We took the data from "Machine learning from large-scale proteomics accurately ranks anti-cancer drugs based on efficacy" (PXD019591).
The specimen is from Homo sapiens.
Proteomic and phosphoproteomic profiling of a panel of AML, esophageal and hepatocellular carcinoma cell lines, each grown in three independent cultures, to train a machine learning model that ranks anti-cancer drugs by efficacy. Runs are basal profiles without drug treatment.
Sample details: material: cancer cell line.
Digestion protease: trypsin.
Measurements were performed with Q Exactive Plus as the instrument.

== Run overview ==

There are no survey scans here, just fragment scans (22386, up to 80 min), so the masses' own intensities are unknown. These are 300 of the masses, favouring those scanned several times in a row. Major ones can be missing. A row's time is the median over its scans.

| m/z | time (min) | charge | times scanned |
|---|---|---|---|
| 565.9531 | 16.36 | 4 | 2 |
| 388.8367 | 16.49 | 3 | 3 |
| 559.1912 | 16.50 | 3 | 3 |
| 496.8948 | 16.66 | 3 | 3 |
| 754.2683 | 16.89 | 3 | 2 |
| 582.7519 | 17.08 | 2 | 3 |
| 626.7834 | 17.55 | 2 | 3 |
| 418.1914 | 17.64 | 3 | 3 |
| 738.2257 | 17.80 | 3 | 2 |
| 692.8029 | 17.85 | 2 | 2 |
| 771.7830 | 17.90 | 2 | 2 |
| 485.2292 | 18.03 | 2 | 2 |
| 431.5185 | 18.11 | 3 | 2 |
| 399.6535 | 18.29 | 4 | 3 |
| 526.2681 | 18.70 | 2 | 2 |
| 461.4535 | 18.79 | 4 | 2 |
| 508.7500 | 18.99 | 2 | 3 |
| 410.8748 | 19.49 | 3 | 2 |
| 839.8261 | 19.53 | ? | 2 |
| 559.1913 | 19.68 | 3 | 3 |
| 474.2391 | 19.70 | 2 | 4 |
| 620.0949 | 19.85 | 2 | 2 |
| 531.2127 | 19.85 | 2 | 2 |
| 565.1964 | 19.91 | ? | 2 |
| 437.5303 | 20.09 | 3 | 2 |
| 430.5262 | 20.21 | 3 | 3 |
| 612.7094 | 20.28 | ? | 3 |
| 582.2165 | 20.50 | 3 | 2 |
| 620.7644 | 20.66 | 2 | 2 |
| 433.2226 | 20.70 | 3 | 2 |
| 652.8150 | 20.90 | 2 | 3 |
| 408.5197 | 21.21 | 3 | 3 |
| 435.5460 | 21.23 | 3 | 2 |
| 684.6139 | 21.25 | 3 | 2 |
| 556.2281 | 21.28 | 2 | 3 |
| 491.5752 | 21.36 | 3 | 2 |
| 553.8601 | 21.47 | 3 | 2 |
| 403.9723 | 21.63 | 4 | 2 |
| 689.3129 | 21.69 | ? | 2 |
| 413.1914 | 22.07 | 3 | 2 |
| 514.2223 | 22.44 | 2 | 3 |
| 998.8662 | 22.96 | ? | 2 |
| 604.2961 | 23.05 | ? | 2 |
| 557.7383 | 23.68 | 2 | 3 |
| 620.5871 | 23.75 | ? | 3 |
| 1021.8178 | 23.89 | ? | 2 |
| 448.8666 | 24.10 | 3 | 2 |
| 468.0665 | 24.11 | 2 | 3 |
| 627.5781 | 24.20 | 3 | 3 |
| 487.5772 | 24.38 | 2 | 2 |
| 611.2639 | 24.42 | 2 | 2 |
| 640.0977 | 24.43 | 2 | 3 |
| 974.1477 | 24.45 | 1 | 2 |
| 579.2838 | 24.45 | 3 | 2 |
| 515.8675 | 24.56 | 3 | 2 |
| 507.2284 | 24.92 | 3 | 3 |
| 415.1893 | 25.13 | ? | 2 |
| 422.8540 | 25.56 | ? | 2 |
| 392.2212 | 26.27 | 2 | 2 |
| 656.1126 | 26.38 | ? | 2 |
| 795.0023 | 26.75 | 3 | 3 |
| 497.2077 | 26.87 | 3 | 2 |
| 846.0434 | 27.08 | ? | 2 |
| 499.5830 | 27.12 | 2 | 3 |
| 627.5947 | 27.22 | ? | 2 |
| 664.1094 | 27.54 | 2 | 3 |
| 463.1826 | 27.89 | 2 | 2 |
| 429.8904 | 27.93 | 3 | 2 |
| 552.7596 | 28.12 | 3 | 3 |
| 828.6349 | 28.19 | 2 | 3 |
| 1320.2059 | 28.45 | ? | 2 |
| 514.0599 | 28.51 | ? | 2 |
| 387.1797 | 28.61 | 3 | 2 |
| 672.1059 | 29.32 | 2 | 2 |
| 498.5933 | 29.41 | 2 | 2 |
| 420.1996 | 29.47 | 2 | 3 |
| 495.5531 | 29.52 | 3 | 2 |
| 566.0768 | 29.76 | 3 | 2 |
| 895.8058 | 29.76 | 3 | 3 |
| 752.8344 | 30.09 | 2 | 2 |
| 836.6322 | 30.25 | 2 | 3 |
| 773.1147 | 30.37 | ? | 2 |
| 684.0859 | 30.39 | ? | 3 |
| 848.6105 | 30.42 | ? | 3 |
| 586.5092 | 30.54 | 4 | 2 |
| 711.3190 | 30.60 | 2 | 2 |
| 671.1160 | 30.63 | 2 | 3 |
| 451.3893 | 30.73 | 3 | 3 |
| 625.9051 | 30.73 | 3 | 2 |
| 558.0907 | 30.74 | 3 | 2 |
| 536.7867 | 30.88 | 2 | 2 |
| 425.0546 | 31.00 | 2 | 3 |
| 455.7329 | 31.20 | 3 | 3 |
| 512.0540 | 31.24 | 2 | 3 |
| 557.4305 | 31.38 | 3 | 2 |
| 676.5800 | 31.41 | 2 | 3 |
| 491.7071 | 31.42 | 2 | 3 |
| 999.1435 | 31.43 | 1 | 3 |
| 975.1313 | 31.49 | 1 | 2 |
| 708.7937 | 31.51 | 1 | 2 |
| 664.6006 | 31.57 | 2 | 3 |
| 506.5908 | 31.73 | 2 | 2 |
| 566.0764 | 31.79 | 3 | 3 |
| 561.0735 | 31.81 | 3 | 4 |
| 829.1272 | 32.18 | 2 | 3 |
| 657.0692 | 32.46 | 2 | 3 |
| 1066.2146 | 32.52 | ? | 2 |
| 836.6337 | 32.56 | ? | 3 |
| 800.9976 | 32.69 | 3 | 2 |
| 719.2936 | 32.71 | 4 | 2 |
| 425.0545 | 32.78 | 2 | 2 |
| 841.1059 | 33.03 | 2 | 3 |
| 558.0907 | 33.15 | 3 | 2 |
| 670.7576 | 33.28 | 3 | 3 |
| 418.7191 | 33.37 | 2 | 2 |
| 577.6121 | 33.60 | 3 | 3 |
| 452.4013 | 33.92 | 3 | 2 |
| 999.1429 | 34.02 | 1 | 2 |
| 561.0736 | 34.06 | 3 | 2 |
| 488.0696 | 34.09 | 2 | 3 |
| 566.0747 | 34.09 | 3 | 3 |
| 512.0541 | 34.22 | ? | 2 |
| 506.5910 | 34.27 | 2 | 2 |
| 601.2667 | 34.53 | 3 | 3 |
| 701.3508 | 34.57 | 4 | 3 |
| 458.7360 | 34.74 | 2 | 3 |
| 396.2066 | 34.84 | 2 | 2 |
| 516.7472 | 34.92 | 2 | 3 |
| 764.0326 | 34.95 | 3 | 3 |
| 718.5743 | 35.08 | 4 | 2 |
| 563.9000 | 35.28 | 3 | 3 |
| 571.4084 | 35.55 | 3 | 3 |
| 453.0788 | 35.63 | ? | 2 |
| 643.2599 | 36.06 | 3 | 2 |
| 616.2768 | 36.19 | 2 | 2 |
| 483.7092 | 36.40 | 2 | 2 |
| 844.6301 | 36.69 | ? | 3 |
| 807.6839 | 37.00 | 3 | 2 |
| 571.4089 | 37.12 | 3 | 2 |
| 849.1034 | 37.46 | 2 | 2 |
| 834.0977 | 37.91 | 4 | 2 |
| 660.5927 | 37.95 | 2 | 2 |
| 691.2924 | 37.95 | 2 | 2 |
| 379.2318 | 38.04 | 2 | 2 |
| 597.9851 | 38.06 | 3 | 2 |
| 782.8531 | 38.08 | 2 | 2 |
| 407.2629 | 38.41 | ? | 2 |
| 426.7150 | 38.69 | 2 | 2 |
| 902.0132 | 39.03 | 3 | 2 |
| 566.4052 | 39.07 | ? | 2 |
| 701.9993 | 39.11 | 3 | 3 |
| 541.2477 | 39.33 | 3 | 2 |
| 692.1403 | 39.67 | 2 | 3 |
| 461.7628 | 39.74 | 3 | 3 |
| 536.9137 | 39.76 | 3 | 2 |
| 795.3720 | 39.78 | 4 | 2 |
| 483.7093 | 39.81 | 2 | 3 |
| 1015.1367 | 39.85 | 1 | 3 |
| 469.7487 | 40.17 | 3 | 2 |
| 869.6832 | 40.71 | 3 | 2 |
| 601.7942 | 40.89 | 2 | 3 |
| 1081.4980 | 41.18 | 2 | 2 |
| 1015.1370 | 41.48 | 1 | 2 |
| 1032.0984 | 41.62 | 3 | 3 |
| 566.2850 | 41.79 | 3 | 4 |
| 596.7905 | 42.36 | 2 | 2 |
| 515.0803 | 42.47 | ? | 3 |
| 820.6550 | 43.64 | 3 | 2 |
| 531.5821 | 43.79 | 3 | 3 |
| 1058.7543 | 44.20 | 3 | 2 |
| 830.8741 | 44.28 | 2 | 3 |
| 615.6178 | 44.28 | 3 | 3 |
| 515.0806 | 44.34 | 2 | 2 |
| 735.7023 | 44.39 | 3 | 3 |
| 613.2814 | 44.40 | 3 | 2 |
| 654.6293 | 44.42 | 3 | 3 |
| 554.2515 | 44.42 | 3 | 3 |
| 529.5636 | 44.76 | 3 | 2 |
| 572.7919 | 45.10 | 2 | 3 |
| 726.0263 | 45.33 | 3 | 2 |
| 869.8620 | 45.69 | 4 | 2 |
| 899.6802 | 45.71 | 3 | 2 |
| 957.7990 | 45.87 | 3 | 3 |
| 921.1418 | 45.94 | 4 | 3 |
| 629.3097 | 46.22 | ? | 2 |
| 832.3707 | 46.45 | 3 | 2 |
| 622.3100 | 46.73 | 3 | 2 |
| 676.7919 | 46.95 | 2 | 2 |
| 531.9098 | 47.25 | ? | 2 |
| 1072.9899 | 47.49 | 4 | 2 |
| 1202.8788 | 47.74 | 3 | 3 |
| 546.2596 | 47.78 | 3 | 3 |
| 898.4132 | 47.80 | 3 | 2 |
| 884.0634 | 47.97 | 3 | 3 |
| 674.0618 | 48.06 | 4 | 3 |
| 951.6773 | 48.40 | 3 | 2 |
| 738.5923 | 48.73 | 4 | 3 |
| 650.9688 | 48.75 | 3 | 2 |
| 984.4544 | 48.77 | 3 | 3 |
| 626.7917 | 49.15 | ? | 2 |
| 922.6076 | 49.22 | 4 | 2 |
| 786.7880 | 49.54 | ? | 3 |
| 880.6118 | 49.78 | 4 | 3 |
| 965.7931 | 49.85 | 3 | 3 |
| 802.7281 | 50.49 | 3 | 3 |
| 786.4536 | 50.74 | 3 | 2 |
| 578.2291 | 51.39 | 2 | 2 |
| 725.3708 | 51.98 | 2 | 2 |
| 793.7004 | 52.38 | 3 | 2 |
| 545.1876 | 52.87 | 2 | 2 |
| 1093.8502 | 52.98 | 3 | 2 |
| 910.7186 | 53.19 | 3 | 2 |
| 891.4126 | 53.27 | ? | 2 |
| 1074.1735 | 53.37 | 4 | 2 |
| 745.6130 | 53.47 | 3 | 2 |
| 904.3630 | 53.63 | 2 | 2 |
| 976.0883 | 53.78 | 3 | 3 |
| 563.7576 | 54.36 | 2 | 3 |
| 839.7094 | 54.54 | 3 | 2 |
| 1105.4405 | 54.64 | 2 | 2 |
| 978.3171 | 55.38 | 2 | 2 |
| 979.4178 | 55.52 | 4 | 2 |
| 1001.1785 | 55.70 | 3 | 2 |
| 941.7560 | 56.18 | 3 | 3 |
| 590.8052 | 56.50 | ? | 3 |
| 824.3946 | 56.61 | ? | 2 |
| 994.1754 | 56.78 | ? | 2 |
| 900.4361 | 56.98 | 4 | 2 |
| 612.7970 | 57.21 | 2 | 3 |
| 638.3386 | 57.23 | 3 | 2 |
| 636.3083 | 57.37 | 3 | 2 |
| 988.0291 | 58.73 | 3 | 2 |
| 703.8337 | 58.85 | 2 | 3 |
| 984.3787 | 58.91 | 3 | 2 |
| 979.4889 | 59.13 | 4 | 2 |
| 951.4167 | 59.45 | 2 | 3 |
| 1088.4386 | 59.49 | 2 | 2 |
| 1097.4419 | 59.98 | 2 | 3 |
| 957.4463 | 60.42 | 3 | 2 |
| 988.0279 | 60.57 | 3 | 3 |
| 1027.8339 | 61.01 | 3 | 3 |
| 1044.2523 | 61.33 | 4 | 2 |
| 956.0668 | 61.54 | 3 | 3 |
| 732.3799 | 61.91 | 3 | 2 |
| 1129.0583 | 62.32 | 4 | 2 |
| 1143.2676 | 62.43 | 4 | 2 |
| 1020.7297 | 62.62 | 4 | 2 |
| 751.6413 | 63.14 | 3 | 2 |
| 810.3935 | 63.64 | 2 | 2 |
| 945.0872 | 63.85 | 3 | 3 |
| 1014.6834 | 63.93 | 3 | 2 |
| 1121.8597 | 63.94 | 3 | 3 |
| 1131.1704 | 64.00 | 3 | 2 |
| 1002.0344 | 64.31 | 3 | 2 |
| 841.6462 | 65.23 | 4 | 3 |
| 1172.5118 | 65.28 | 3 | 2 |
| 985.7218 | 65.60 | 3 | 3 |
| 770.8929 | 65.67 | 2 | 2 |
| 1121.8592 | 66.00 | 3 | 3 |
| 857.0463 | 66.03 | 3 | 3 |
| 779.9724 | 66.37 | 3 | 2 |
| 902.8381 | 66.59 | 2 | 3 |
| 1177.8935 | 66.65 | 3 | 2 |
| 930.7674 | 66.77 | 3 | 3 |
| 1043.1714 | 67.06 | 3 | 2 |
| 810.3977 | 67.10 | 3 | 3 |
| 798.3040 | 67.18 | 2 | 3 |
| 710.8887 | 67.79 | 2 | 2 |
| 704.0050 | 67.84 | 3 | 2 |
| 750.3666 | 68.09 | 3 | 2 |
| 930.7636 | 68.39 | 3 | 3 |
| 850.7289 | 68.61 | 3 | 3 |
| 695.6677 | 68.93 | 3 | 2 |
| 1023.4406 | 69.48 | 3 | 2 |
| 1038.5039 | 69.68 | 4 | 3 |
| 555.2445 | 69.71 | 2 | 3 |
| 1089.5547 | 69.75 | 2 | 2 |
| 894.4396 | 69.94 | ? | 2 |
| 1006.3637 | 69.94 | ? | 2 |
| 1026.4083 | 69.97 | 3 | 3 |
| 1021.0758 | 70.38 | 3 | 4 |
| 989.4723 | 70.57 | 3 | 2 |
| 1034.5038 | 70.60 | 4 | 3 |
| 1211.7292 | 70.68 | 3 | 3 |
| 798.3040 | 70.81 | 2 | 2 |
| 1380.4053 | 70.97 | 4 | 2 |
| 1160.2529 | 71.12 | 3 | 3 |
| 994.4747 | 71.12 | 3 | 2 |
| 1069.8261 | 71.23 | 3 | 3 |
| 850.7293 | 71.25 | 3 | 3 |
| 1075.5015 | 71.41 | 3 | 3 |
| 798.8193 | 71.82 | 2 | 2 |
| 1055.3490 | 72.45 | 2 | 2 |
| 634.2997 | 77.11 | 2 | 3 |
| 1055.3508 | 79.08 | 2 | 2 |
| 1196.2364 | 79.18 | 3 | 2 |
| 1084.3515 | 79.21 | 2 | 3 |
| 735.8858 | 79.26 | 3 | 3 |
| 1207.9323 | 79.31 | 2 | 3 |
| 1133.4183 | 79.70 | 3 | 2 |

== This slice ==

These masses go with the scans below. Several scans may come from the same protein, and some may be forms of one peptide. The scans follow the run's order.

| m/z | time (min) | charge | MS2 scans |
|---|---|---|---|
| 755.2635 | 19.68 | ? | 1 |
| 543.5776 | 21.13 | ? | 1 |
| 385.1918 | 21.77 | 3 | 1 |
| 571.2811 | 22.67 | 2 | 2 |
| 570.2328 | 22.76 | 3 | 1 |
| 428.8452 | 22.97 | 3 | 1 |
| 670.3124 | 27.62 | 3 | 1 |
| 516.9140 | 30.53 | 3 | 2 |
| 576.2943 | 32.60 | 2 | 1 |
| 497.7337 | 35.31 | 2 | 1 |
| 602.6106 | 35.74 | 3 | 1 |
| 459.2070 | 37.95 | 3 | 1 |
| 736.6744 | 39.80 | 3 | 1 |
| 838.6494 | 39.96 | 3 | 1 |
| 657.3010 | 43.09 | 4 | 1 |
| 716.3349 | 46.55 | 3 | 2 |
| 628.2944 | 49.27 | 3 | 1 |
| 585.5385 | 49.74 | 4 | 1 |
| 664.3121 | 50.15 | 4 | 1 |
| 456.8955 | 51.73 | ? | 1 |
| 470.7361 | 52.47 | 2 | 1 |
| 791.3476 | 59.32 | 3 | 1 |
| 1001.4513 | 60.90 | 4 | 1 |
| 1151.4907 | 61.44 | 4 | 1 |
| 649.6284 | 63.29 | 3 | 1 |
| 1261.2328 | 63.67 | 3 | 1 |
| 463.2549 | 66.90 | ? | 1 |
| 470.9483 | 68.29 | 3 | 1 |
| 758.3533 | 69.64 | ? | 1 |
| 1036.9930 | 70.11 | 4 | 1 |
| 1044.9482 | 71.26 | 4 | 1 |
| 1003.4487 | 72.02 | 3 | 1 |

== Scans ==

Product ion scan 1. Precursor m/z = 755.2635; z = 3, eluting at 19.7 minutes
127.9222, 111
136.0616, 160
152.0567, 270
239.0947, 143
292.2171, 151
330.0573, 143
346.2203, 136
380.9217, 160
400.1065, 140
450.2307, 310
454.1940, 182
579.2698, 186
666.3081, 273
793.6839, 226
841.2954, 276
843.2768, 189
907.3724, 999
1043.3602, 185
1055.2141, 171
Peak assignments: 450.23: y4+, 579.27: y5+, 666.31: y6+, 841.30: b8+, 1043.36: b10+, 907.37: y9-H3PO4+, 454.19: y9-H3PO4++
Likeliest peptide: AEGHSDDESDSEGS(ph)DSESTSR
Assignment confidence: high, 85%

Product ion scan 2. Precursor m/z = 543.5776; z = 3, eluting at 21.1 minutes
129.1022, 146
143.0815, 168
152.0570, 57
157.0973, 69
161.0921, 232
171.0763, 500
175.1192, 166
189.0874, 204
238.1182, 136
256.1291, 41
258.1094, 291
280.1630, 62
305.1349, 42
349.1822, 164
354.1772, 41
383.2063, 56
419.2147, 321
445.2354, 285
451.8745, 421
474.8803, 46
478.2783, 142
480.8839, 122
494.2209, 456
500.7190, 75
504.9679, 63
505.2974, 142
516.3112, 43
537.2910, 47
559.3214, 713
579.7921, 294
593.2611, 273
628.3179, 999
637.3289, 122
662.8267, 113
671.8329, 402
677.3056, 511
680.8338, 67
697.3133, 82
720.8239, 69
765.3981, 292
Peak assignments: 175.12: y1+, 349.18: y3+, 559.32: y5+, 280.16: y5++, 500.72: y8++, 593.26: y10++, 677.31: y12++, 451.87: y12+++, 720.82: y13++, 480.88: y13+++, 189.09: b2+, 445.24: y4-NH3+, 765.40: y7-H3PO4+, 383.21: y7-H3PO4++, 579.79: y11-H3PO4++, 628.32: y12-H3PO4++, 671.83: y13-H3PO4++, 171.08: b2-H2O+, 258.11: b3-H2O+, 161.09: a2+, 238.12: internal SPA-H2O, 256.13: internal SPA, 354.18: internal PAGQ
Likeliest peptide: STSPAGQHHS(ph)PISSR
Assignment confidence: very high, 99%

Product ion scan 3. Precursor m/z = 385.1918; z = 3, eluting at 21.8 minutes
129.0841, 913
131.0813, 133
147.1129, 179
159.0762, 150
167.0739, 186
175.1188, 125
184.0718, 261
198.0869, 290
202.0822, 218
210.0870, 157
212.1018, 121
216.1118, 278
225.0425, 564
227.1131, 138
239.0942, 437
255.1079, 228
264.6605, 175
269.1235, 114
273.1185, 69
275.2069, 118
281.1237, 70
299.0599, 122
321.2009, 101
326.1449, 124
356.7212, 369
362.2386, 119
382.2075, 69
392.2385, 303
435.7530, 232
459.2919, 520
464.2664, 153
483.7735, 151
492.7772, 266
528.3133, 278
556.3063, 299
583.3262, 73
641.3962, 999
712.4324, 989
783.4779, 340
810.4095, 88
Peak assignments: 147.11: y1+, 275.21: y2+, 362.24: y3+, 459.29: y4+, 810.41: y7+, 273.12: b4+, 528.31: y5-H3PO4+, 264.66: y5-H3PO4++, 641.40: y6-H3PO4+, 321.20: y6-H3PO4++, 712.43: y7-H3PO4+, 356.72: y7-H3PO4++, 392.24: y8-H3PO4++, 435.75: y9-H3PO4++, 464.27: y10-H3PO4++, 492.78: y11-H3PO4++, 255.11: b4-H2O+, 326.14: b5-H2O+, 131.08: internal SA-CO, 159.08: internal SA, 184.07: internal GGS-H2O, 202.08: internal GGS
Likeliest peptide: AGGSAALS(ph)PSKK
Assignment confidence: very high, 99%

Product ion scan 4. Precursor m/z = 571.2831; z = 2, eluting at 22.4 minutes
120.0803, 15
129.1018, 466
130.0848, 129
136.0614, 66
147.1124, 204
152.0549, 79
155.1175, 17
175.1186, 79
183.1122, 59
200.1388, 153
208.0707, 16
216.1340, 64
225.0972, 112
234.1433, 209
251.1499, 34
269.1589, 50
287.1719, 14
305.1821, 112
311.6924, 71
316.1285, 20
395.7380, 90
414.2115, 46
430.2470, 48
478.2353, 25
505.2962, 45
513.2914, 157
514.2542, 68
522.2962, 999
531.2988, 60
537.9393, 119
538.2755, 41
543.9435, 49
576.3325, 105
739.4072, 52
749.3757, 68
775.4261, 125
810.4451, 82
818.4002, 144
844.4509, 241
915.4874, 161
Peak assignments: 147.11: y1+, 234.14: y2+, 305.18: y3+, 505.30: y5+, 576.33: y6+, 775.43: y8+, 200.14: b2+, 129.10: y1-H2O+, 130.08: y1-NH3+, 216.13: y2-H2O+, 287.17: y3-H2O+, 844.45: y9-H3PO4+, 915.49: y10-H3PO4+, 183.11: b2-NH3+, 269.16: b3-H3PO4+, 739.41: b8-H3PO4+, 810.45: b9-H3PO4+, 522.30: precursor-H3PO4++
Likeliest peptide: KAS(ph)AQASLASK
Assignment confidence: very high, 99%

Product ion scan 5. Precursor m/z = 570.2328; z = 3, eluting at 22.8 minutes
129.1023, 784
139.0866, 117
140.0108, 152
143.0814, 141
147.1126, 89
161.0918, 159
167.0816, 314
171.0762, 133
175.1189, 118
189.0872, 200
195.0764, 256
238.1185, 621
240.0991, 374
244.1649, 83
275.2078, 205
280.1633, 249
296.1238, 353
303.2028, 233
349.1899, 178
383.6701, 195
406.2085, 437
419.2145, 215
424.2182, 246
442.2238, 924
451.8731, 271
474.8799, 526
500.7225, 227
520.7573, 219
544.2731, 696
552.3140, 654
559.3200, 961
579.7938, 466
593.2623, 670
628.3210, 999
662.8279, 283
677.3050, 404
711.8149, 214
Relative to scan 2, this peptide measures about 79.97 Da heavier. Recurring here: that scan's b2+, y1+, y5+, y5++, y8++, y10++, y12++ and y12+++.
Peak assignments: 175.12: y1+, 559.32: y5+, 280.16: y5++, 500.72: y8++, 593.26: y10++, 677.31: y12++, 451.87: y12+++, 189.09: b2+, 544.27: y10-H3PO4++, 579.79: y11-H3PO4++, 628.32: y12-H3PO4++, 711.81: y13-H3PO4++, 171.08: b2-H2O+, 161.09: a2+
Likeliest peptide: STS(ph)PAGQHHS(ph)PISSR
Assignment confidence: very high, 98%

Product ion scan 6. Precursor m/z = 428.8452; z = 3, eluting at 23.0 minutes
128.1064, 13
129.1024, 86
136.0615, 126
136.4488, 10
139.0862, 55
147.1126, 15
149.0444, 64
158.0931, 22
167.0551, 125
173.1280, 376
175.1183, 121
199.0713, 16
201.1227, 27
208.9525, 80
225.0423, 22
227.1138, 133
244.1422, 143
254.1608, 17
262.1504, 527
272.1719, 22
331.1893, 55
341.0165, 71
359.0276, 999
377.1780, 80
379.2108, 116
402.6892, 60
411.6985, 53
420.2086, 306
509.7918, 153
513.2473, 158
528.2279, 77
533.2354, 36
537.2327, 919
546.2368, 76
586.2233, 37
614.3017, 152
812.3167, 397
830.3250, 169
Peak assignments: 175.12: y1+, 262.15: y2+, 377.18: y3+, 586.22: y10++, 201.12: b2+, 158.09: y1-NH3+, 244.14: y2-H2O+, 830.33: y8-H3PO4+, 537.23: y10-H3PO4++, 173.13: a2+, 254.16: internal RP
Likeliest peptide: ISRPGDS(ph)DDSR
Assignment confidence: very high, 98%

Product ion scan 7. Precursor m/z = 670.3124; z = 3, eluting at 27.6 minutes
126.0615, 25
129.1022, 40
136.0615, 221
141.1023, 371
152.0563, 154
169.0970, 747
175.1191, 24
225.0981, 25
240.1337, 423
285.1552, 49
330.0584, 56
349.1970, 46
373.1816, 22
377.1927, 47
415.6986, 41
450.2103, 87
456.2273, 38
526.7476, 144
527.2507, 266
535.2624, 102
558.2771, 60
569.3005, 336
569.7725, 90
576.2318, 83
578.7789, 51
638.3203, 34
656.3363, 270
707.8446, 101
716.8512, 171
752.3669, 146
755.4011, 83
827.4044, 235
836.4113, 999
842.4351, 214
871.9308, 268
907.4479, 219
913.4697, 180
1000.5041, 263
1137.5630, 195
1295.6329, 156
Peak assignments: 175.12: y1+, 169.10: b2+, 240.13: b3+, 456.23: b10++, 535.26: b12++, 578.78: b13++, 373.18: y3-H3PO4+, 569.30: y5-H3PO4+, 285.16: y5-H3PO4++, 656.34: y6-H3PO4+, 755.40: y7-H3PO4+, 842.44: y8-H3PO4+, 913.47: y9-H3PO4+, 1000.50: y10-H3PO4+, 1137.56: y11-H3PO4+, 1295.63: y13-H3PO4+, 716.85: y14-H3PO4++, 752.37: y15-H3PO4++, 836.41: y17-H3PO4++, 871.93: y18-H3PO4++, 907.45: y19-H3PO4++, 569.77: b13-H2O++, 141.10: a2+, 225.10: internal HS, 377.19: internal PAAH
Likeliest peptide: PAAPAAHSAHSASVSPVES(ph)R
Assignment confidence: high, 95%

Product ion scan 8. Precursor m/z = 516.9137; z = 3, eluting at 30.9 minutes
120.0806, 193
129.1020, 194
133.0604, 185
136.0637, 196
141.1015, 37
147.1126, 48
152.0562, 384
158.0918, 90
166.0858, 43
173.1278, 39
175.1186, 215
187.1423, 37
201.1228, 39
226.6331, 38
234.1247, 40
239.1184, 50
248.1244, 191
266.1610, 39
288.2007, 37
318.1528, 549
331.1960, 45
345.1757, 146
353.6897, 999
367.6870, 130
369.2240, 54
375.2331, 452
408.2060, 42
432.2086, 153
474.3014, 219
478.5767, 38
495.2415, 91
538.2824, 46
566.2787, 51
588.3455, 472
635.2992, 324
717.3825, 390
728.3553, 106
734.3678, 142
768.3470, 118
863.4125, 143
Peak assignments: 175.12: y1+, 288.20: y2+, 375.23: y3+, 474.30: y4+, 588.35: y5+, 717.38: y6+, 408.21: b3+, 495.24: b4+, 248.12: b4++, 566.28: b5+, 158.09: y1-NH3+, 239.12: b4-H2O++, 635.30: b6-H3PO4+, 318.15: b6-H3PO4++, 734.37: b7-H3PO4+, 367.69: b7-H3PO4++, 863.41: b8-H3PO4+, 432.21: b8-H3PO4++, 538.28: a5+, 173.13: internal SL-CO, 201.12: internal SL
Likeliest peptide: RHNSAS(ph)VENVSLR
Assignment confidence: very high, 99%

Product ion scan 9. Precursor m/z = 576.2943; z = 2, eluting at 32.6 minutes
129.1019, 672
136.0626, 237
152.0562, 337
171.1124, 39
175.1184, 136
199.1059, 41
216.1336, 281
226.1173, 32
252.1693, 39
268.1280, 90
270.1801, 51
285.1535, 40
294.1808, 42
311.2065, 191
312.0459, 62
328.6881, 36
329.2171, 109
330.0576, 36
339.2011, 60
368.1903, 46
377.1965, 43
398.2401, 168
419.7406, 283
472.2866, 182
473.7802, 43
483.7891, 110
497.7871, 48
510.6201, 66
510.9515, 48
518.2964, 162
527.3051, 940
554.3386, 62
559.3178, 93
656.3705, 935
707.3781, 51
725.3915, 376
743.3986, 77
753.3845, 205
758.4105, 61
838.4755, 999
Peak assignments: 175.12: y1+, 472.29: y4+, 559.32: y5+, 656.37: y6+, 328.69: y6++, 216.13: b2+, 329.22: b3+, 725.39: y7-H3PO4+, 838.48: y8-H3PO4+, 419.74: y8-H3PO4++, 483.79: y9-H3PO4++, 199.11: b2-NH3+, 311.21: b3-H2O+, 398.24: b4-H3PO4+, 527.31: precursor-H3PO4++
Likeliest peptide: SKLS(ph)PSPSLR
Assignment confidence: very high, 99%

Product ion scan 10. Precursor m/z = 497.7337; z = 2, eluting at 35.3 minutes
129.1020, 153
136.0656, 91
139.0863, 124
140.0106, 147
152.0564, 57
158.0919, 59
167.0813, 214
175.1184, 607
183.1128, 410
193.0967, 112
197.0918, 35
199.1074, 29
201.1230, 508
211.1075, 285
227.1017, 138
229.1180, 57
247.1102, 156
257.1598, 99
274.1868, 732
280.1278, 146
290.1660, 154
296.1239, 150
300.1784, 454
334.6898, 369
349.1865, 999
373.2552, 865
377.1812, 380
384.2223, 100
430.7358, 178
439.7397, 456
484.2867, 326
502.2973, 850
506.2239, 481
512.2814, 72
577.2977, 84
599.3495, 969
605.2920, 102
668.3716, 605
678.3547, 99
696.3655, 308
Peak assignments: 175.12: y1+, 274.19: y2+, 373.26: y3+, 502.30: y4+, 599.35: y5+, 300.18: y5++, 229.12: b2+, 158.09: y1-NH3+, 257.16: y2-NH3+, 484.29: y4-H2O+, 668.37: y6-H3PO4+, 334.69: y6-H3PO4++, 384.22: y7-H3PO4++, 211.11: b2-H2O+, 201.12: a2+, 199.11: internal PE-CO, 227.10: internal PE
Likeliest peptide: EVS(ph)PEVVR
Assignment confidence: very high, 99%

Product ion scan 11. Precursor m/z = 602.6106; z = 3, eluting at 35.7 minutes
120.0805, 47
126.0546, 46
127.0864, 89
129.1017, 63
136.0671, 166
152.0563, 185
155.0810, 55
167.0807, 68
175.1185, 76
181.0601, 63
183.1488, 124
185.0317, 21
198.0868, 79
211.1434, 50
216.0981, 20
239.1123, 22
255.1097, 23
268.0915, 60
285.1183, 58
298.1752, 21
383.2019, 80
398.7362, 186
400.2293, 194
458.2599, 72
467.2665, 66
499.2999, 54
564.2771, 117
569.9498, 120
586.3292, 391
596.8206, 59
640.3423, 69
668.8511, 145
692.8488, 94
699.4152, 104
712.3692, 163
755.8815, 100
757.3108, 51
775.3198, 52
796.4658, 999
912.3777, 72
Peak assignments: 175.12: y1+, 400.23: y4+, 499.30: y5+, 586.33: y6+, 699.42: y7+, 796.47: y8+, 398.74: y8++, 467.27: y9++, 596.82: y12++, 640.34: y13++, 668.85: y14++, 712.37: y15++, 755.88: y16++, 383.20: y4-NH3+, 458.26: y9-H2O++, 198.09: b2-H3PO4+, 285.12: b3-H3PO4+, 775.32: b9-H3PO4+, 912.38: b10-H3PO4+, 569.95: precursor-H3PO4+++, 127.09: internal PG-CO, 155.08: internal PG, 183.15: internal PI-CO, 211.14: internal PI, 216.10: internal QS, 239.11: internal TH, 298.18: internal PIS
Likeliest peptide: S(ph)QSSGSSATHPISVPGAR
Assignment confidence: high, 90%
Not ruled out: SQS(ph)SGSSATHPISVPGAR (very low, 5%)

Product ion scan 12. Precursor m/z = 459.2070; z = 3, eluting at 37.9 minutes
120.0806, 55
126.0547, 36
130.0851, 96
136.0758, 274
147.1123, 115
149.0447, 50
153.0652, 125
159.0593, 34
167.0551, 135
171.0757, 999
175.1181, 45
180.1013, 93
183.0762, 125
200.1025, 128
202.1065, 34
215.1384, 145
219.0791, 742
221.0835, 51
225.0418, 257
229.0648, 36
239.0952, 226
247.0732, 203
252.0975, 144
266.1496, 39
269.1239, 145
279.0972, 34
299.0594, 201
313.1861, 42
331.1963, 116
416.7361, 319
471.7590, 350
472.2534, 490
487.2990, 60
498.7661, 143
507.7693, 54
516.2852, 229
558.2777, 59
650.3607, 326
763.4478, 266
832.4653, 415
Peak assignments: 147.11: y1+, 331.20: y3+, 487.30: y4+, 650.36: y5+, 763.45: y6+, 247.07: b2+, 130.09: y1-NH3+, 313.19: y3-H2O+, 832.47: y7-H3PO4+, 416.74: y7-H3PO4++, 516.29: y9-H3PO4++, 229.06: b2-H2O+, 219.08: a2+, 200.10: internal AQ, 136.08: imm(Y)
Likeliest peptide: DMAQS(ph)IYRPSK
Assignment confidence: very high, 99%

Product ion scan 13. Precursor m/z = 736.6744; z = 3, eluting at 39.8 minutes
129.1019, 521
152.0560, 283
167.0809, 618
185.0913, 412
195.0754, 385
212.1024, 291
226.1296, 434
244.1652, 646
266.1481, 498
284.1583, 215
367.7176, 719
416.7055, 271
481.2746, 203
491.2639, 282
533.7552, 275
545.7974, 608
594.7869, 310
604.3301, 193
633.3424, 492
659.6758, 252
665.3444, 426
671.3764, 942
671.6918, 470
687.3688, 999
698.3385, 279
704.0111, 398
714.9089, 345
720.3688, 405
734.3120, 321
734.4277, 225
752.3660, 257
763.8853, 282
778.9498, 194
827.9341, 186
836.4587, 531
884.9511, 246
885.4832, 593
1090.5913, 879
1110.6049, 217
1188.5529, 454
Peak assignments: 244.17: y2+, 416.71: y7++, 212.10: b2+, 129.10: y1-H2O+, 481.27: y5-H3PO4+, 734.43: y7-H3PO4+, 367.72: y7-H3PO4++, 720.37: y13-H3PO4++, 763.89: y14-H3PO4++, 827.93: y15-H3PO4++, 195.08: b2-NH3+, 704.01: precursor-H3PO4+++
Likeliest peptide: NPEDKSPQLSLS(ph)PRPAS(ph)PK
Assignment confidence: moderate, 80%
Not ruled out: NPEDKSPQLS(ph)LSPRPAS(ph)PK (very low, 10%)

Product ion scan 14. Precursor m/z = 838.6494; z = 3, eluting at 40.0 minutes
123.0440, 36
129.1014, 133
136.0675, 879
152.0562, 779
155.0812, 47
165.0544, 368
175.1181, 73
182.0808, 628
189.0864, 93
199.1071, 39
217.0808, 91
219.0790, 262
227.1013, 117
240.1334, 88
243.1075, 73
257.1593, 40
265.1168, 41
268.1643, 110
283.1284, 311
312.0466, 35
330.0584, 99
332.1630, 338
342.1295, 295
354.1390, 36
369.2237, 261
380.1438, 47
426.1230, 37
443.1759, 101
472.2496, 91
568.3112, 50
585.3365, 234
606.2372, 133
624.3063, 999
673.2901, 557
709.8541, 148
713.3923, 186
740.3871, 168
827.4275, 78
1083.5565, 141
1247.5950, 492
Peak assignments: 182.08: y1+, 283.13: y2+, 257.16: b2+, 472.25: b4+, 585.34: b5+, 713.39: b6+, 827.43: b7+, 1083.56: b9+, 265.12: y2-H2O+, 380.14: y3-H2O+, 606.24: y5-H2O+, 240.13: b2-NH3+, 568.31: b5-NH3+, 342.13: internal DPE, 443.18: internal PEDT
Likeliest peptide: KQSQIQNQQGEDS(ph)GS(ph)DPEDTY
Assignment confidence: high, 85%

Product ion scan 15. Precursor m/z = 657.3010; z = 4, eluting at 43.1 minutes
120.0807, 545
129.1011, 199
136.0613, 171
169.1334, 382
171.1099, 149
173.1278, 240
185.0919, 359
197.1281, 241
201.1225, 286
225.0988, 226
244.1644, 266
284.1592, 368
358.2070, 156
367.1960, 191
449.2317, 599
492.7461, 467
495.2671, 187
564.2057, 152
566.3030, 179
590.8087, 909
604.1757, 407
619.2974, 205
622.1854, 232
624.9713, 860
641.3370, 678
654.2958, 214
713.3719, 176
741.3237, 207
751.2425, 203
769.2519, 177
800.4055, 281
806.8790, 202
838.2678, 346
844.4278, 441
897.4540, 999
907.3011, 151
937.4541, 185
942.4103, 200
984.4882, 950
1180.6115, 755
Peak assignments: 244.16: y2+, 358.21: y3+, 495.27: y4+, 566.30: y5+, 713.37: y6+, 800.41: y7+, 897.45: y8+, 449.23: y8++, 984.49: y9+, 492.75: y9++, 1180.61: y11+, 590.81: y11++, 641.34: y12++, 225.10: b2+, 622.19: b5+, 769.25: b6+, 129.10: y1-H2O+, 604.18: b5-H2O+, 751.24: b6-H2O+, 838.27: b7-H2O+, 564.21: b10-H2O++, 169.13: internal PV-CO, 173.13: internal TV-CO, 185.09: internal SP, 197.13: internal PV, 201.12: internal TV, 284.16: internal PVS, 654.30: internal PSFAHN, 120.08: imm(F)
Likeliest peptide: HSS(ph)ETFSSTTTVTPVSPSFAHNPK
Assignment confidence: high, 85%
Not ruled out: HS(ph)SETFSSTTTVTPVSPSFAHNPK (very low, 10%)

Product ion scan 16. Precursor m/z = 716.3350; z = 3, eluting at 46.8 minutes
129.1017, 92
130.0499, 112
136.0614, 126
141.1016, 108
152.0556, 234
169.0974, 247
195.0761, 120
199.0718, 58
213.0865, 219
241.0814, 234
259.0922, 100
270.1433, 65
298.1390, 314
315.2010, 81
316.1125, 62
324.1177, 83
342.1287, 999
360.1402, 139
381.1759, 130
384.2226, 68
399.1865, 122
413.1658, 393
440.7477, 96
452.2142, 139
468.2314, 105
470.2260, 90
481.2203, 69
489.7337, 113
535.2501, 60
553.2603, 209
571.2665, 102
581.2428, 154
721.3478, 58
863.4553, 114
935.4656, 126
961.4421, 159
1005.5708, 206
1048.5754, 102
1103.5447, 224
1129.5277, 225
Peak assignments: 259.09: b2+, 316.11: b3+, 413.17: b4+, 129.10: y1-H2O+, 241.08: b2-H2O+
Likeliest peptide: EEGPPRIPQADQWKS(ph)SNK
Assignment confidence: very low, 20%
Not ruled out: EEGPPRIPQADQWKSS(ph)NK (very low, 15%)

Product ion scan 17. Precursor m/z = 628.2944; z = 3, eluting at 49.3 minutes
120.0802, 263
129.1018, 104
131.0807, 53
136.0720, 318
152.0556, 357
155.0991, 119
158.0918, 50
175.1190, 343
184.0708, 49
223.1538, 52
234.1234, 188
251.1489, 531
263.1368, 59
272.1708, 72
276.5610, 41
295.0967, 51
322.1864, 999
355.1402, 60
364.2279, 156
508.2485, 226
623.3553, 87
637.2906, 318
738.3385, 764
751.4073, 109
Peak assignments: 175.12: y1+, 322.19: y2+, 508.25: y4+, 637.29: y5+, 738.34: y6+, 251.15: b2+, 751.41: b7+, 158.09: y1-NH3+, 223.15: a2+, 120.08: imm(F)
Likeliest peptide: LHLGTTQNS(ph)LTEADFR
Assignment confidence: high, 95%

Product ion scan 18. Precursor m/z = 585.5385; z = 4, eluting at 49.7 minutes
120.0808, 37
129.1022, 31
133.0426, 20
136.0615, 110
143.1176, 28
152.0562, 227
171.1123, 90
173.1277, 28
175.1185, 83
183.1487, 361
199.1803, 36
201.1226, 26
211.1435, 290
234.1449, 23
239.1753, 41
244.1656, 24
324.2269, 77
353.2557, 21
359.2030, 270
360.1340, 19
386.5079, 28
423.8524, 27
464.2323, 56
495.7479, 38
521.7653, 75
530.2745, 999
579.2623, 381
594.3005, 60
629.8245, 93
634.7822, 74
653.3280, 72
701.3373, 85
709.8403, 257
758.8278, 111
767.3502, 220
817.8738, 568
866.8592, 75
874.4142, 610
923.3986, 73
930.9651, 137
Peak assignments: 175.12: y1+, 359.20: y3+, 579.26: y10++, 386.51: y10+++, 758.83: y13++, 866.86: y15++, 923.40: y16++, 171.11: b2+, 530.27: y10-H3PO4++, 594.30: y11-H3PO4++, 634.78: y11-NH3++, 629.82: y12-H3PO4++, 709.84: y13-H3PO4++, 767.35: y14-H3PO4++, 817.87: y15-H3PO4++, 874.41: y16-H3PO4++, 930.97: y17-H3PO4++, 143.12: a2+, 183.15: internal LP-CO, 211.14: internal LP, 324.23: internal LPL, 360.13: internal C(cam)AQ, 133.04: imm(C(cam))
Likeliest peptide: LGLPLLTDC(cam)AQPSRPHGS(ph)PSR
Assignment confidence: high, 85%
Not ruled out: LGLPLLTDC(cam)AQPS(ph)RPHGSPSR (very low, 10%)

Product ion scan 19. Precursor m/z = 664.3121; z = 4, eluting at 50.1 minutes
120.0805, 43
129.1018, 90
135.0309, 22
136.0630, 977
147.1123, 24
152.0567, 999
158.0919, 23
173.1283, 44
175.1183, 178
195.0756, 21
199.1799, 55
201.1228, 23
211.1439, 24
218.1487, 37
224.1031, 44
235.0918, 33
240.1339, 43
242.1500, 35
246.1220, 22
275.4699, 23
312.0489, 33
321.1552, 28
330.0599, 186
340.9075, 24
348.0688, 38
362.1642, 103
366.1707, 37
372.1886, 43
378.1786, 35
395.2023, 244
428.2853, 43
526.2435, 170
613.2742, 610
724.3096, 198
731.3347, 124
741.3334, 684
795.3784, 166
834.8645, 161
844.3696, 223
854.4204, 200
Peak assignments: 175.12: y1+, 395.20: y3+, 526.24: y4+, 613.27: y5+, 741.33: y6+, 854.42: y7+, 372.19: b3+, 844.37: b14++, 158.09: y1-NH3+, 321.16: y2-NH3+, 378.18: y3-NH3+, 724.31: y6-NH3+, 362.16: y6-H2O++, 240.13: b2-H2O+, 795.38: b14-H3PO4++, 173.13: internal SI-CO, 201.12: internal SI, 242.15: internal IQ
Likeliest peptide: KENNS(ph)PEHLKDEVSIIQSMGYR
Assignment confidence: moderate, 80%
Not ruled out: KENNSPEHLKDEVS(ph)IIQSMGYR (very low, 10%)

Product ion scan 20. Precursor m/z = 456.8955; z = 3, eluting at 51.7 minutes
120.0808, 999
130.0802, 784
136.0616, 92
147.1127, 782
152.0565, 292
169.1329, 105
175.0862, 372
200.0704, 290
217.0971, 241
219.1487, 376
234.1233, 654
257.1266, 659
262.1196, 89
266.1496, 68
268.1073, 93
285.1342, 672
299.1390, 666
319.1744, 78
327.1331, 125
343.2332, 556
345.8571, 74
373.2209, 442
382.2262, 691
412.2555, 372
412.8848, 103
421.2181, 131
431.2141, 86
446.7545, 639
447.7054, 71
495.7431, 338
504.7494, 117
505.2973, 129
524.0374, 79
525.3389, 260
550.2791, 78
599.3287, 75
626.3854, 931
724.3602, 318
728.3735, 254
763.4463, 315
Peak assignments: 147.11: y1+, 343.23: y3+, 724.36: y6+, 431.21: y7++, 504.75: y8++, 262.12: b2+, 412.26: y4-H3PO4+, 525.34: y5-H3PO4+, 626.39: y6-H3PO4+, 763.45: y7-H3PO4+, 382.23: y7-H3PO4++, 495.74: y8-H2O++, 505.30: y9-H3PO4++, 421.22: b7-H2O++, 234.12: a2+, 285.13: internal FH, 120.08: imm(F)
Likeliest peptide: NFVFHTLS(ph)PVK
Assignment confidence: very high, 98%

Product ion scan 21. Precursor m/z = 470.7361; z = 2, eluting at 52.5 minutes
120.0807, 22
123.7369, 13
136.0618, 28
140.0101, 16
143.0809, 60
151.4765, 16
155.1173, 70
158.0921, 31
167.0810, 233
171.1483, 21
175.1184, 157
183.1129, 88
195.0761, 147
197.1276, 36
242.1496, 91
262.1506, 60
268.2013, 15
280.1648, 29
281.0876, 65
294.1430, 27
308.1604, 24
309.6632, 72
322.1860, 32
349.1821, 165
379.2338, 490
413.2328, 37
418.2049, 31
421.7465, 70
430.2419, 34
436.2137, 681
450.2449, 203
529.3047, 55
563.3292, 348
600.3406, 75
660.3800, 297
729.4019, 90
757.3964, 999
Peak assignments: 175.12: y1+, 322.19: y2+, 450.24: y3+, 563.33: y4+, 660.38: y5+, 281.09: b2+, 158.09: y1-NH3+, 729.40: y6-H3PO4+, 183.11: b2-H3PO4+, 280.16: b3-H3PO4+, 421.75: precursor-H3PO4++, 120.08: imm(F)
Likeliest peptide: IS(ph)PLQFR
Assignment confidence: low, 50%
Not ruled out: LS(ph)PLQFR (low, 50%)

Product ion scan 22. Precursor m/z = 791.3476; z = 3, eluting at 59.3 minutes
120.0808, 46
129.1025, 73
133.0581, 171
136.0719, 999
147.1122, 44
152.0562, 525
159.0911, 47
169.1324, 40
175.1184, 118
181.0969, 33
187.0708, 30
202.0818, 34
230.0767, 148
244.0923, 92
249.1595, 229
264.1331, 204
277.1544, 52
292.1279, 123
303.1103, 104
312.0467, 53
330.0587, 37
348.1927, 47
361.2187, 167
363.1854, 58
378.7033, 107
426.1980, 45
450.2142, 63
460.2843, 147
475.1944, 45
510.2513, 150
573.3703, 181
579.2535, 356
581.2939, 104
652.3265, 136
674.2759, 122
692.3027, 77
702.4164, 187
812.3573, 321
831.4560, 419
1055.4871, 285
Peak assignments: 147.11: y1+, 363.19: y3+, 510.25: y4+, 581.29: y5+, 652.33: y6+, 812.36: y7+, 1055.49: y10+, 292.13: b2+, 129.10: y1-H2O+, 264.13: a2+, 202.08: internal GSG, 303.11: internal C(cam)AA, 120.08: imm(F)
Likeliest peptide: YQNLS(ph)PVGSGAYGSVC(cam)AAFDTK
Assignment confidence: low, 60%
Not ruled out: YQNLSPVGSGAY(ph)GSVC(cam)AAFDTK (very low, 20%); YQNLSPVGS(ph)GAYGSVC(cam)AAFDTK (very low, 5%)

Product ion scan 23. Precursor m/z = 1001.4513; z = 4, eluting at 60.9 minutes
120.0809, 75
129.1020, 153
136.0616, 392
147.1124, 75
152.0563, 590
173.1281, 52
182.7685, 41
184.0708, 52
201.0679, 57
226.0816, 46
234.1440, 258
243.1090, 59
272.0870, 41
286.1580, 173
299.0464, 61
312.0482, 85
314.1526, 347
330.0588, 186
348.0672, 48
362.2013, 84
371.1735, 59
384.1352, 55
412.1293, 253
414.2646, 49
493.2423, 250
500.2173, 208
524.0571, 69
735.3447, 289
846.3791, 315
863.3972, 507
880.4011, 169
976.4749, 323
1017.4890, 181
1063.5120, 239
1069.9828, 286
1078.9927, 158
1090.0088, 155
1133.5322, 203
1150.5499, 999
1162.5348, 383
Peak assignments: 147.11: y1+, 234.14: y2+, 362.20: y3+, 493.24: y4+, 735.34: y6+, 863.40: y7+, 976.47: y8+, 1063.51: y9+, 1150.55: y10+, 299.05: b2+, 412.13: b3+, 129.10: y1-H2O+, 846.38: y7-NH3+, 1133.53: y10-NH3+, 201.07: b2-H3PO4+, 314.15: b3-H3PO4+, 371.17: b4-H3PO4+, 500.22: b5-H3PO4+, 1162.53: b23-H3PO4++, 384.14: a3+, 243.11: internal QN, 120.08: imm(F)
Likeliest peptide: S(ph)MIGEPTNFVHTAHVGSGDLFSGMNSVSSIQNQMQSK
Assignment confidence: high, 85%

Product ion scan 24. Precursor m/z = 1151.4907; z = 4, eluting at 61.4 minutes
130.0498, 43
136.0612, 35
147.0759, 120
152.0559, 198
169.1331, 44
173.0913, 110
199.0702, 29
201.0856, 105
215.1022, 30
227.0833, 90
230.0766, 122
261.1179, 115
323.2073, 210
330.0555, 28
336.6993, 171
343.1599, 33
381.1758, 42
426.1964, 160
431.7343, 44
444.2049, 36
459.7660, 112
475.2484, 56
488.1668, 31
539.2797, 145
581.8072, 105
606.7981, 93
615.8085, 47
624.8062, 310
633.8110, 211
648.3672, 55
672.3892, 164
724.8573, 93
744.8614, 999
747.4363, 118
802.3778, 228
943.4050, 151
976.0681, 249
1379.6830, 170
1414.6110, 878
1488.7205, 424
Peak assignments: 672.39: y5+, 336.70: y5++, 459.77: y7++, 581.81: y9++, 1488.72: y12+, 744.86: y12++, 802.38: y13++, 201.09: b2+, 724.86: b14-H3PO4++, 173.09: a2+, 323.21: internal PPK, 648.37: internal PPKPEV
Likeliest peptide: AEPPKPEVVDS(ph)TESIPVSDEDS(ph)DAMVDDPNDEDFVPFRPR
Assignment confidence: very low, 10%
Not ruled out: AEPPKPEVVDSTES(ph)IPVSDEDS(ph)DAMVDDPNDEDFVPFRPR (very low, 10%); AEPPKPEVVDS(ph)TESIPVS(ph)DEDSDAMVDDPNDEDFVPFRPR (very low, 10%); AEPPKPEVVDSTES(ph)IPVS(ph)DEDSDAMVDDPNDEDFVPFRPR (very low, 10%)

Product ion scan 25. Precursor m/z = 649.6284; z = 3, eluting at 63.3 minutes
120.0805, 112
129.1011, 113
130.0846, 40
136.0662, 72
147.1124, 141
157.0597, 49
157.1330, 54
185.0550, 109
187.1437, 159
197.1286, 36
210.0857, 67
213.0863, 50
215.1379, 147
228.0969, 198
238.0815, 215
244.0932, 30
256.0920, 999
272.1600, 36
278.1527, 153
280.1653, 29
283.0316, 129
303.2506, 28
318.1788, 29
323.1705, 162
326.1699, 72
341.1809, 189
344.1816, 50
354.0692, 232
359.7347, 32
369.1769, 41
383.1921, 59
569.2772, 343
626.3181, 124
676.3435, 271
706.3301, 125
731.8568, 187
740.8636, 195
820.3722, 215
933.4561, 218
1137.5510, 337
Peak assignments: 147.11: y1+, 278.15: y2+, 569.28: y4+, 706.33: y5+, 820.37: y6+, 933.46: y7+, 1137.55: y9+, 676.34: y11++, 740.86: y12++, 283.03: b2+, 354.07: b3+, 129.10: y1-H2O+, 130.08: y1-NH3+, 731.86: y12-H2O++, 185.06: b2-H3PO4+, 256.09: b3-H3PO4+, 369.18: b4-H3PO4+, 187.14: internal TL-CO, 197.13: internal TL-H2O, 215.14: internal TL, 272.16: internal TLG, 318.18: internal LGF, 326.17: internal LET-H2O, 344.18: internal LET, 120.08: imm(F)
Likeliest peptide: S(ph)DALETLGFLNHYQMK
Assignment confidence: very high, 99%

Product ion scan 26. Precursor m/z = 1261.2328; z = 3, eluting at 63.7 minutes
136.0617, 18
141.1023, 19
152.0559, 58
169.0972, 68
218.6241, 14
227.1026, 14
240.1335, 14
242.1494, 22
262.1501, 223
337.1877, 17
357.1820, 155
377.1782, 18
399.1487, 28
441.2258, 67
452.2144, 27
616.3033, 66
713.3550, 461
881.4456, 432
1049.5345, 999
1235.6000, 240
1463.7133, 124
Peak assignments: 262.15: y2+, 377.18: y3+, 616.30: y6+, 713.36: y7+, 357.18: y7++, 881.45: y9+, 441.23: y9++, 1049.53: y11+, 1235.60: y13+, 1463.71: y15+, 169.10: b2+, 141.10: a2+, 227.10: internal PE, 240.13: internal APA, 242.15: internal LQ, 337.19: internal PAPA, 399.15: internal PEGD, 452.21: internal PPAAD
Likeliest peptide: APEGDDFLS(ph)LHAESDGEGALQVDLGEPAPAPPAADSR
Assignment confidence: low, 45%
Not ruled out: APEGDDFLSLHAES(ph)DGEGALQVDLGEPAPAPPAADSR (low, 45%)

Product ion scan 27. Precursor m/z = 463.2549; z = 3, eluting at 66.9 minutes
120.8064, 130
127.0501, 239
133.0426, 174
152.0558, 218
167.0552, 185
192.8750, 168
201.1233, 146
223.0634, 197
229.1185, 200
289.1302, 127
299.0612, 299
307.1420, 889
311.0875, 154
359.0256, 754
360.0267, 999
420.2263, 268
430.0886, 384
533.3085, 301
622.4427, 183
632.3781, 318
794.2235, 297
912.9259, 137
Peak assignments: 307.14: y2+, 420.23: y3+, 533.31: y4+, 632.38: y5+, 289.13: y2-H2O+, 133.04: imm(C(cam))
Likeliest peptide: GDLDLELVLLC(cam)K
Assignment confidence: high, 90%

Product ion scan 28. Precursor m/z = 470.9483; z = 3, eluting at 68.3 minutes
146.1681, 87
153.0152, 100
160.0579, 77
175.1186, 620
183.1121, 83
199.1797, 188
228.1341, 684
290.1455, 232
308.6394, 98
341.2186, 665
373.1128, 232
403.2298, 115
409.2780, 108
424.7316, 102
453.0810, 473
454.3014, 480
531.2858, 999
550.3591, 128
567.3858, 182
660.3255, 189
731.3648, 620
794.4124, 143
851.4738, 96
Peak assignments: 175.12: y1+, 290.15: y2+, 403.23: y3+, 531.29: y5+, 660.33: y6+, 731.36: y7+, 228.13: b2+, 341.22: b3+, 454.30: b4+, 567.39: b5+, 550.36: b5-NH3+
Likeliest peptide: LNIIIIAEGAIDR
Assignment confidence: very high, 99%

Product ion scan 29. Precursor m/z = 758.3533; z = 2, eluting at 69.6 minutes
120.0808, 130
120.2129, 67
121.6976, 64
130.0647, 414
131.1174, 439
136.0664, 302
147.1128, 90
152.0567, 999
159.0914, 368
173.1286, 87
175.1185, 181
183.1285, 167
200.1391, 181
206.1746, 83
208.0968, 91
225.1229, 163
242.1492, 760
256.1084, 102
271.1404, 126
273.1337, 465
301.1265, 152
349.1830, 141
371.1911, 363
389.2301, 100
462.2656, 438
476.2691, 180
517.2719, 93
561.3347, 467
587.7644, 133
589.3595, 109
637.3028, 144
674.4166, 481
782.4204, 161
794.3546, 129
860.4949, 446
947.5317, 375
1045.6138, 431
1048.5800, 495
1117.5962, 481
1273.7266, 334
Peak assignments: 175.12: y1+, 349.18: y3+, 462.27: y4+, 561.33: y5+, 674.42: y6+, 860.49: y7+, 947.53: y8+, 1048.58: y9+, 301.13: b2+, 1117.60: y10-H3PO4+, 273.13: a2+, 159.09: imm(W)
Likeliest peptide: NWS(ph)TSWIVLSSR
Assignment confidence: very high, 98%

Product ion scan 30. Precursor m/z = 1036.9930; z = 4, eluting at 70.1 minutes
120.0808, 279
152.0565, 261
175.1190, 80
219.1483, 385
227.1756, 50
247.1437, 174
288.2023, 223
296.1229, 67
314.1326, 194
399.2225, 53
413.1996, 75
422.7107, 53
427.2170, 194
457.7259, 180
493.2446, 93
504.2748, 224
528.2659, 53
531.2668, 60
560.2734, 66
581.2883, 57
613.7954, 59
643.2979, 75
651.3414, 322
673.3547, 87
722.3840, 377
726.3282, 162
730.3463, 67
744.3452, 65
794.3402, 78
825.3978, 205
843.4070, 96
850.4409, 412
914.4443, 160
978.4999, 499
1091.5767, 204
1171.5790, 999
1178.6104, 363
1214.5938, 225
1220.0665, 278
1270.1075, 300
Peak assignments: 175.12: y1+, 288.20: y2+, 504.27: y4+, 651.34: y5+, 722.38: y6+, 850.44: y7+, 978.50: y8+, 1091.58: y9+, 1178.61: y10+, 643.30: y17+++, 247.14: b2+, 560.27: b5+, 673.35: b6+, 581.29: y10-NH3++, 843.41: y15-H2O++, 1171.58: y22-H3PO4++, 219.15: a2+, 296.12: internal PSE-H2O, 314.13: internal PSE, 427.22: internal PSEI, 528.27: internal PSEIT, 120.08: imm(F)
Likeliest peptide: VFPSEITDTVAASTAQSPGMNLSHSAS(ph)SLSLQQAFSELR
Assignment confidence: very low, 25%
Not ruled out: VFPSEITDTVAASTAQSPGMNLSHS(ph)ASSLSLQQAFSELR (very low, 25%); VFPSEITDTVAASTAQSPGMNLS(ph)HSASSLSLQQAFSELR (very low, 20%); VFPSEITDTVAASTAQSPGMNLSHSASS(ph)LSLQQAFSELR (very low, 15%)

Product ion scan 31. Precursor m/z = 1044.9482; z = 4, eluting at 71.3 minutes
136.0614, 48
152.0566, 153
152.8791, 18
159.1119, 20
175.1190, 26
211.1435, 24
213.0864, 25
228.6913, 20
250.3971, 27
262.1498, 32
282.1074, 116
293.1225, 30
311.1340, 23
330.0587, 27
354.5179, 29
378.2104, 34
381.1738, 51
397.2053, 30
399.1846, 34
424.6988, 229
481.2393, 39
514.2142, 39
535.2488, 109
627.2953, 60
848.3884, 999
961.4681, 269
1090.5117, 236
Peak assignments: 175.12: y1+, 262.15: y2+, 848.39: y7+, 424.70: y7++, 961.47: y8+, 481.24: y8++, 1090.51: y9+, 213.09: b2+, 399.18: b4+, 514.21: b5+, 627.30: b6+, 282.11: b3-H2O+, 381.17: b4-H2O+, 211.14: internal LP, 397.21: internal PGLE
Likeliest peptide: DPSVDITQDLVDESEEERFDDMSS(ph)PGLELPSC(cam)ELSR
Assignment confidence: low, 55%
Not ruled out: DPSVDITQDLVDESEEERFDDMS(ph)SPGLELPSC(cam)ELSR (very low, 15%); DPSVDITQDLVDES(ph)EEERFDDMSSPGLELPSC(cam)ELSR (very low, 10%); DPSVDIT(ph)QDLVDESEEERFDDMSSPGLELPSC(cam)ELSR (very low, 5%)

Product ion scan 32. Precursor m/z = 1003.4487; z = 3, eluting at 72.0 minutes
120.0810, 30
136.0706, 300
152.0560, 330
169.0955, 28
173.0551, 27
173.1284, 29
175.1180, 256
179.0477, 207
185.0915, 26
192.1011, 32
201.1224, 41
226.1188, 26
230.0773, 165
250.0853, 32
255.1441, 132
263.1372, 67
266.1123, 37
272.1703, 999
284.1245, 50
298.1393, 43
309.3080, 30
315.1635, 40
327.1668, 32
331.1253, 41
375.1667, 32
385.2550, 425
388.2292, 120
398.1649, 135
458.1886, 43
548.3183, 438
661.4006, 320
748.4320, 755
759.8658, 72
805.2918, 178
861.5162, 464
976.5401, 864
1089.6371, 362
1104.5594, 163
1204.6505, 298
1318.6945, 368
Peak assignments: 175.12: y1+, 272.17: y2+, 385.26: y3+, 548.32: y4+, 661.40: y5+, 748.43: y6+, 861.52: y7+, 976.54: y8+, 1204.65: y10+, 1318.69: y11+, 255.14: y2-NH3+, 375.17: b3-H2O+, 173.06: internal GD, 173.13: internal LS-CO, 201.12: internal LS, 230.08: internal ND, 331.13: internal TGGD, 458.19: internal NDID
Likeliest peptide: YTQGTGGDEVDDSVS(ph)VNDIDLSLYIPR
Assignment confidence: low, 40%
Not ruled out: YTQGTGGDEVDDS(ph)VSVNDIDLSLYIPR (very low, 30%); YTQGT(ph)GGDEVDDSVSVNDIDLSLYIPR (very low, 10%); YT(ph)QGTGGDEVDDSVSVNDIDLSLYIPR (very low, 5%)

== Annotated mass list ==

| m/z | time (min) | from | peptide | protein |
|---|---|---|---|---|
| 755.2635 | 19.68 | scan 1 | AEGHSDDESDSEGS(ph)DSESTSR | STK26 |
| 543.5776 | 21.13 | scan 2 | STSPAGQHHS(ph)PISSR | ZC3H13 |
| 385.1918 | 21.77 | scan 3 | AGGSAALS(ph)PSKK | H1-10 |
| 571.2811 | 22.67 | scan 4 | KAS(ph)AQASLASK | PCM1 |
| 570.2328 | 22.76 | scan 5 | STS(ph)PAGQHHS(ph)PISSR | ZC3H13 |
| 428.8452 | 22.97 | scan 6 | ISRPGDS(ph)DDSR | HNRNPL |
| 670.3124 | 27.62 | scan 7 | PAAPAAHSAHSASVSPVES(ph)R | SFSWAP |
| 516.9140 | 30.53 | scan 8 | RHNSAS(ph)VENVSLR | IRS2 |
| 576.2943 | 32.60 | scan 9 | SKLS(ph)PSPSLR | ZC3H13 |
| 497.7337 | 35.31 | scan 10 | EVS(ph)PEVVR | ZC3H13 |
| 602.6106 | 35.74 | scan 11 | S(ph)QSSGSSATHPISVPGAR (site uncertain) | IRS2 |
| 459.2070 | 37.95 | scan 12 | DMAQS(ph)IYRPSK | SNW1 |
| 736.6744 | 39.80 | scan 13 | NPEDKSPQLSLS(ph)PRPAS(ph)PK (site uncertain) | WIZ |
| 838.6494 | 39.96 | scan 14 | KQSQIQNQQGEDS(ph)GS(ph)DPEDTY | LIG1 |
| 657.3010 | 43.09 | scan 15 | HSS(ph)ETFSSTTTVTPVSPSFAHNPK (site uncertain) | IRS2 |
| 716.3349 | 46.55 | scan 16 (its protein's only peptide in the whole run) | EEGPPRIPQADQWKS(ph)SNK (only a guess) | RHOBTB1, if the peptide is right (rests on one peptide) |
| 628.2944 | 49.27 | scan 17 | LHLGTTQNS(ph)LTEADFR | VPS4B |
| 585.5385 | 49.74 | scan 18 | LGLPLLTDC(cam)AQPSRPHGS(ph)PSR (site uncertain) | ELL |
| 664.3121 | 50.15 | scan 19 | KENNS(ph)PEHLKDEVSIIQSMGYR (site uncertain) | BRCA1 |
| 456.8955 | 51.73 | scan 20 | NFVFHTLS(ph)PVK | CLSPN |
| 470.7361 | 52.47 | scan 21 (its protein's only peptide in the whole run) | IS(ph)PLQFR (I or L uncertain) | COPA (or a close relative) (rests on one peptide) |
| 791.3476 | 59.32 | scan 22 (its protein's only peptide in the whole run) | YQNLS(ph)PVGSGAYGSVC(cam)AAFDTK (site uncertain) | MAPK14 (rests on one peptide) |
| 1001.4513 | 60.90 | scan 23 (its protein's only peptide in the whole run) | S(ph)MIGEPTNFVHTAHVGSGDLFSGMNSVSSIQNQMQSK | CDC42SE2 (rests on one peptide) |
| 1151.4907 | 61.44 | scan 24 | AEPPKPEVVDS(ph)TESIPVSDEDS(ph)DAMVDDPNDEDFVPFRPR (only a guess) | ZMYM3, if the peptide is right |
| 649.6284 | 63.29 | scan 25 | S(ph)DALETLGFLNHYQMK | HNRNPL |
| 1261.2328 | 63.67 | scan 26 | APEGDDFLS(ph)LHAESDGEGALQVDLGEPAPAPPAADSR (site uncertain) | SCAF1 |
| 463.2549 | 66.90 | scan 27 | GDLDLELVLLC(cam)K | ILF3 |
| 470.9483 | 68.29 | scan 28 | LNIIIIAEGAIDR | PFKL |
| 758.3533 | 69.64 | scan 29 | NWS(ph)TSWIVLSSR | ARHGAP15 |
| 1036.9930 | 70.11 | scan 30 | VFPSEITDTVAASTAQSPGMNLSHSAS(ph)SLSLQQAFSELR (only a guess) | WNK1, if the peptide is right |
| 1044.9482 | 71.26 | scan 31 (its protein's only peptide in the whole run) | DPSVDITQDLVDESEEERFDDMSS(ph)PGLELPSC(cam)ELSR (site uncertain) | PPP4R3A (rests on one peptide) |
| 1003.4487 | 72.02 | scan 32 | YTQGTGGDEVDDSVS(ph)VNDIDLSLYIPR (site uncertain) | ZC3H15 |

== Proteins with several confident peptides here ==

- Scans 2, 5, 9 and 10: 3 peptides of Zinc finger CCCH domain-containing protein 13 (ZC3H13, Q5T200). These scans cover residues 196-213 and 316-330 of its 1668 residues.
- Scans 6 and 25: 2 peptides of Heterogeneous nuclear ribonucleoprotein L (HNRNPL, P14866). These scans cover residues 179-189 and 553-568 of its 589 residues.
- Scans 8, 11 and 15: 3 peptides of Insulin receptor substrate 2 (IRS2, Q9Y4H2). These scans cover residues 306-323 and 1147-1183 of its 1338 residues.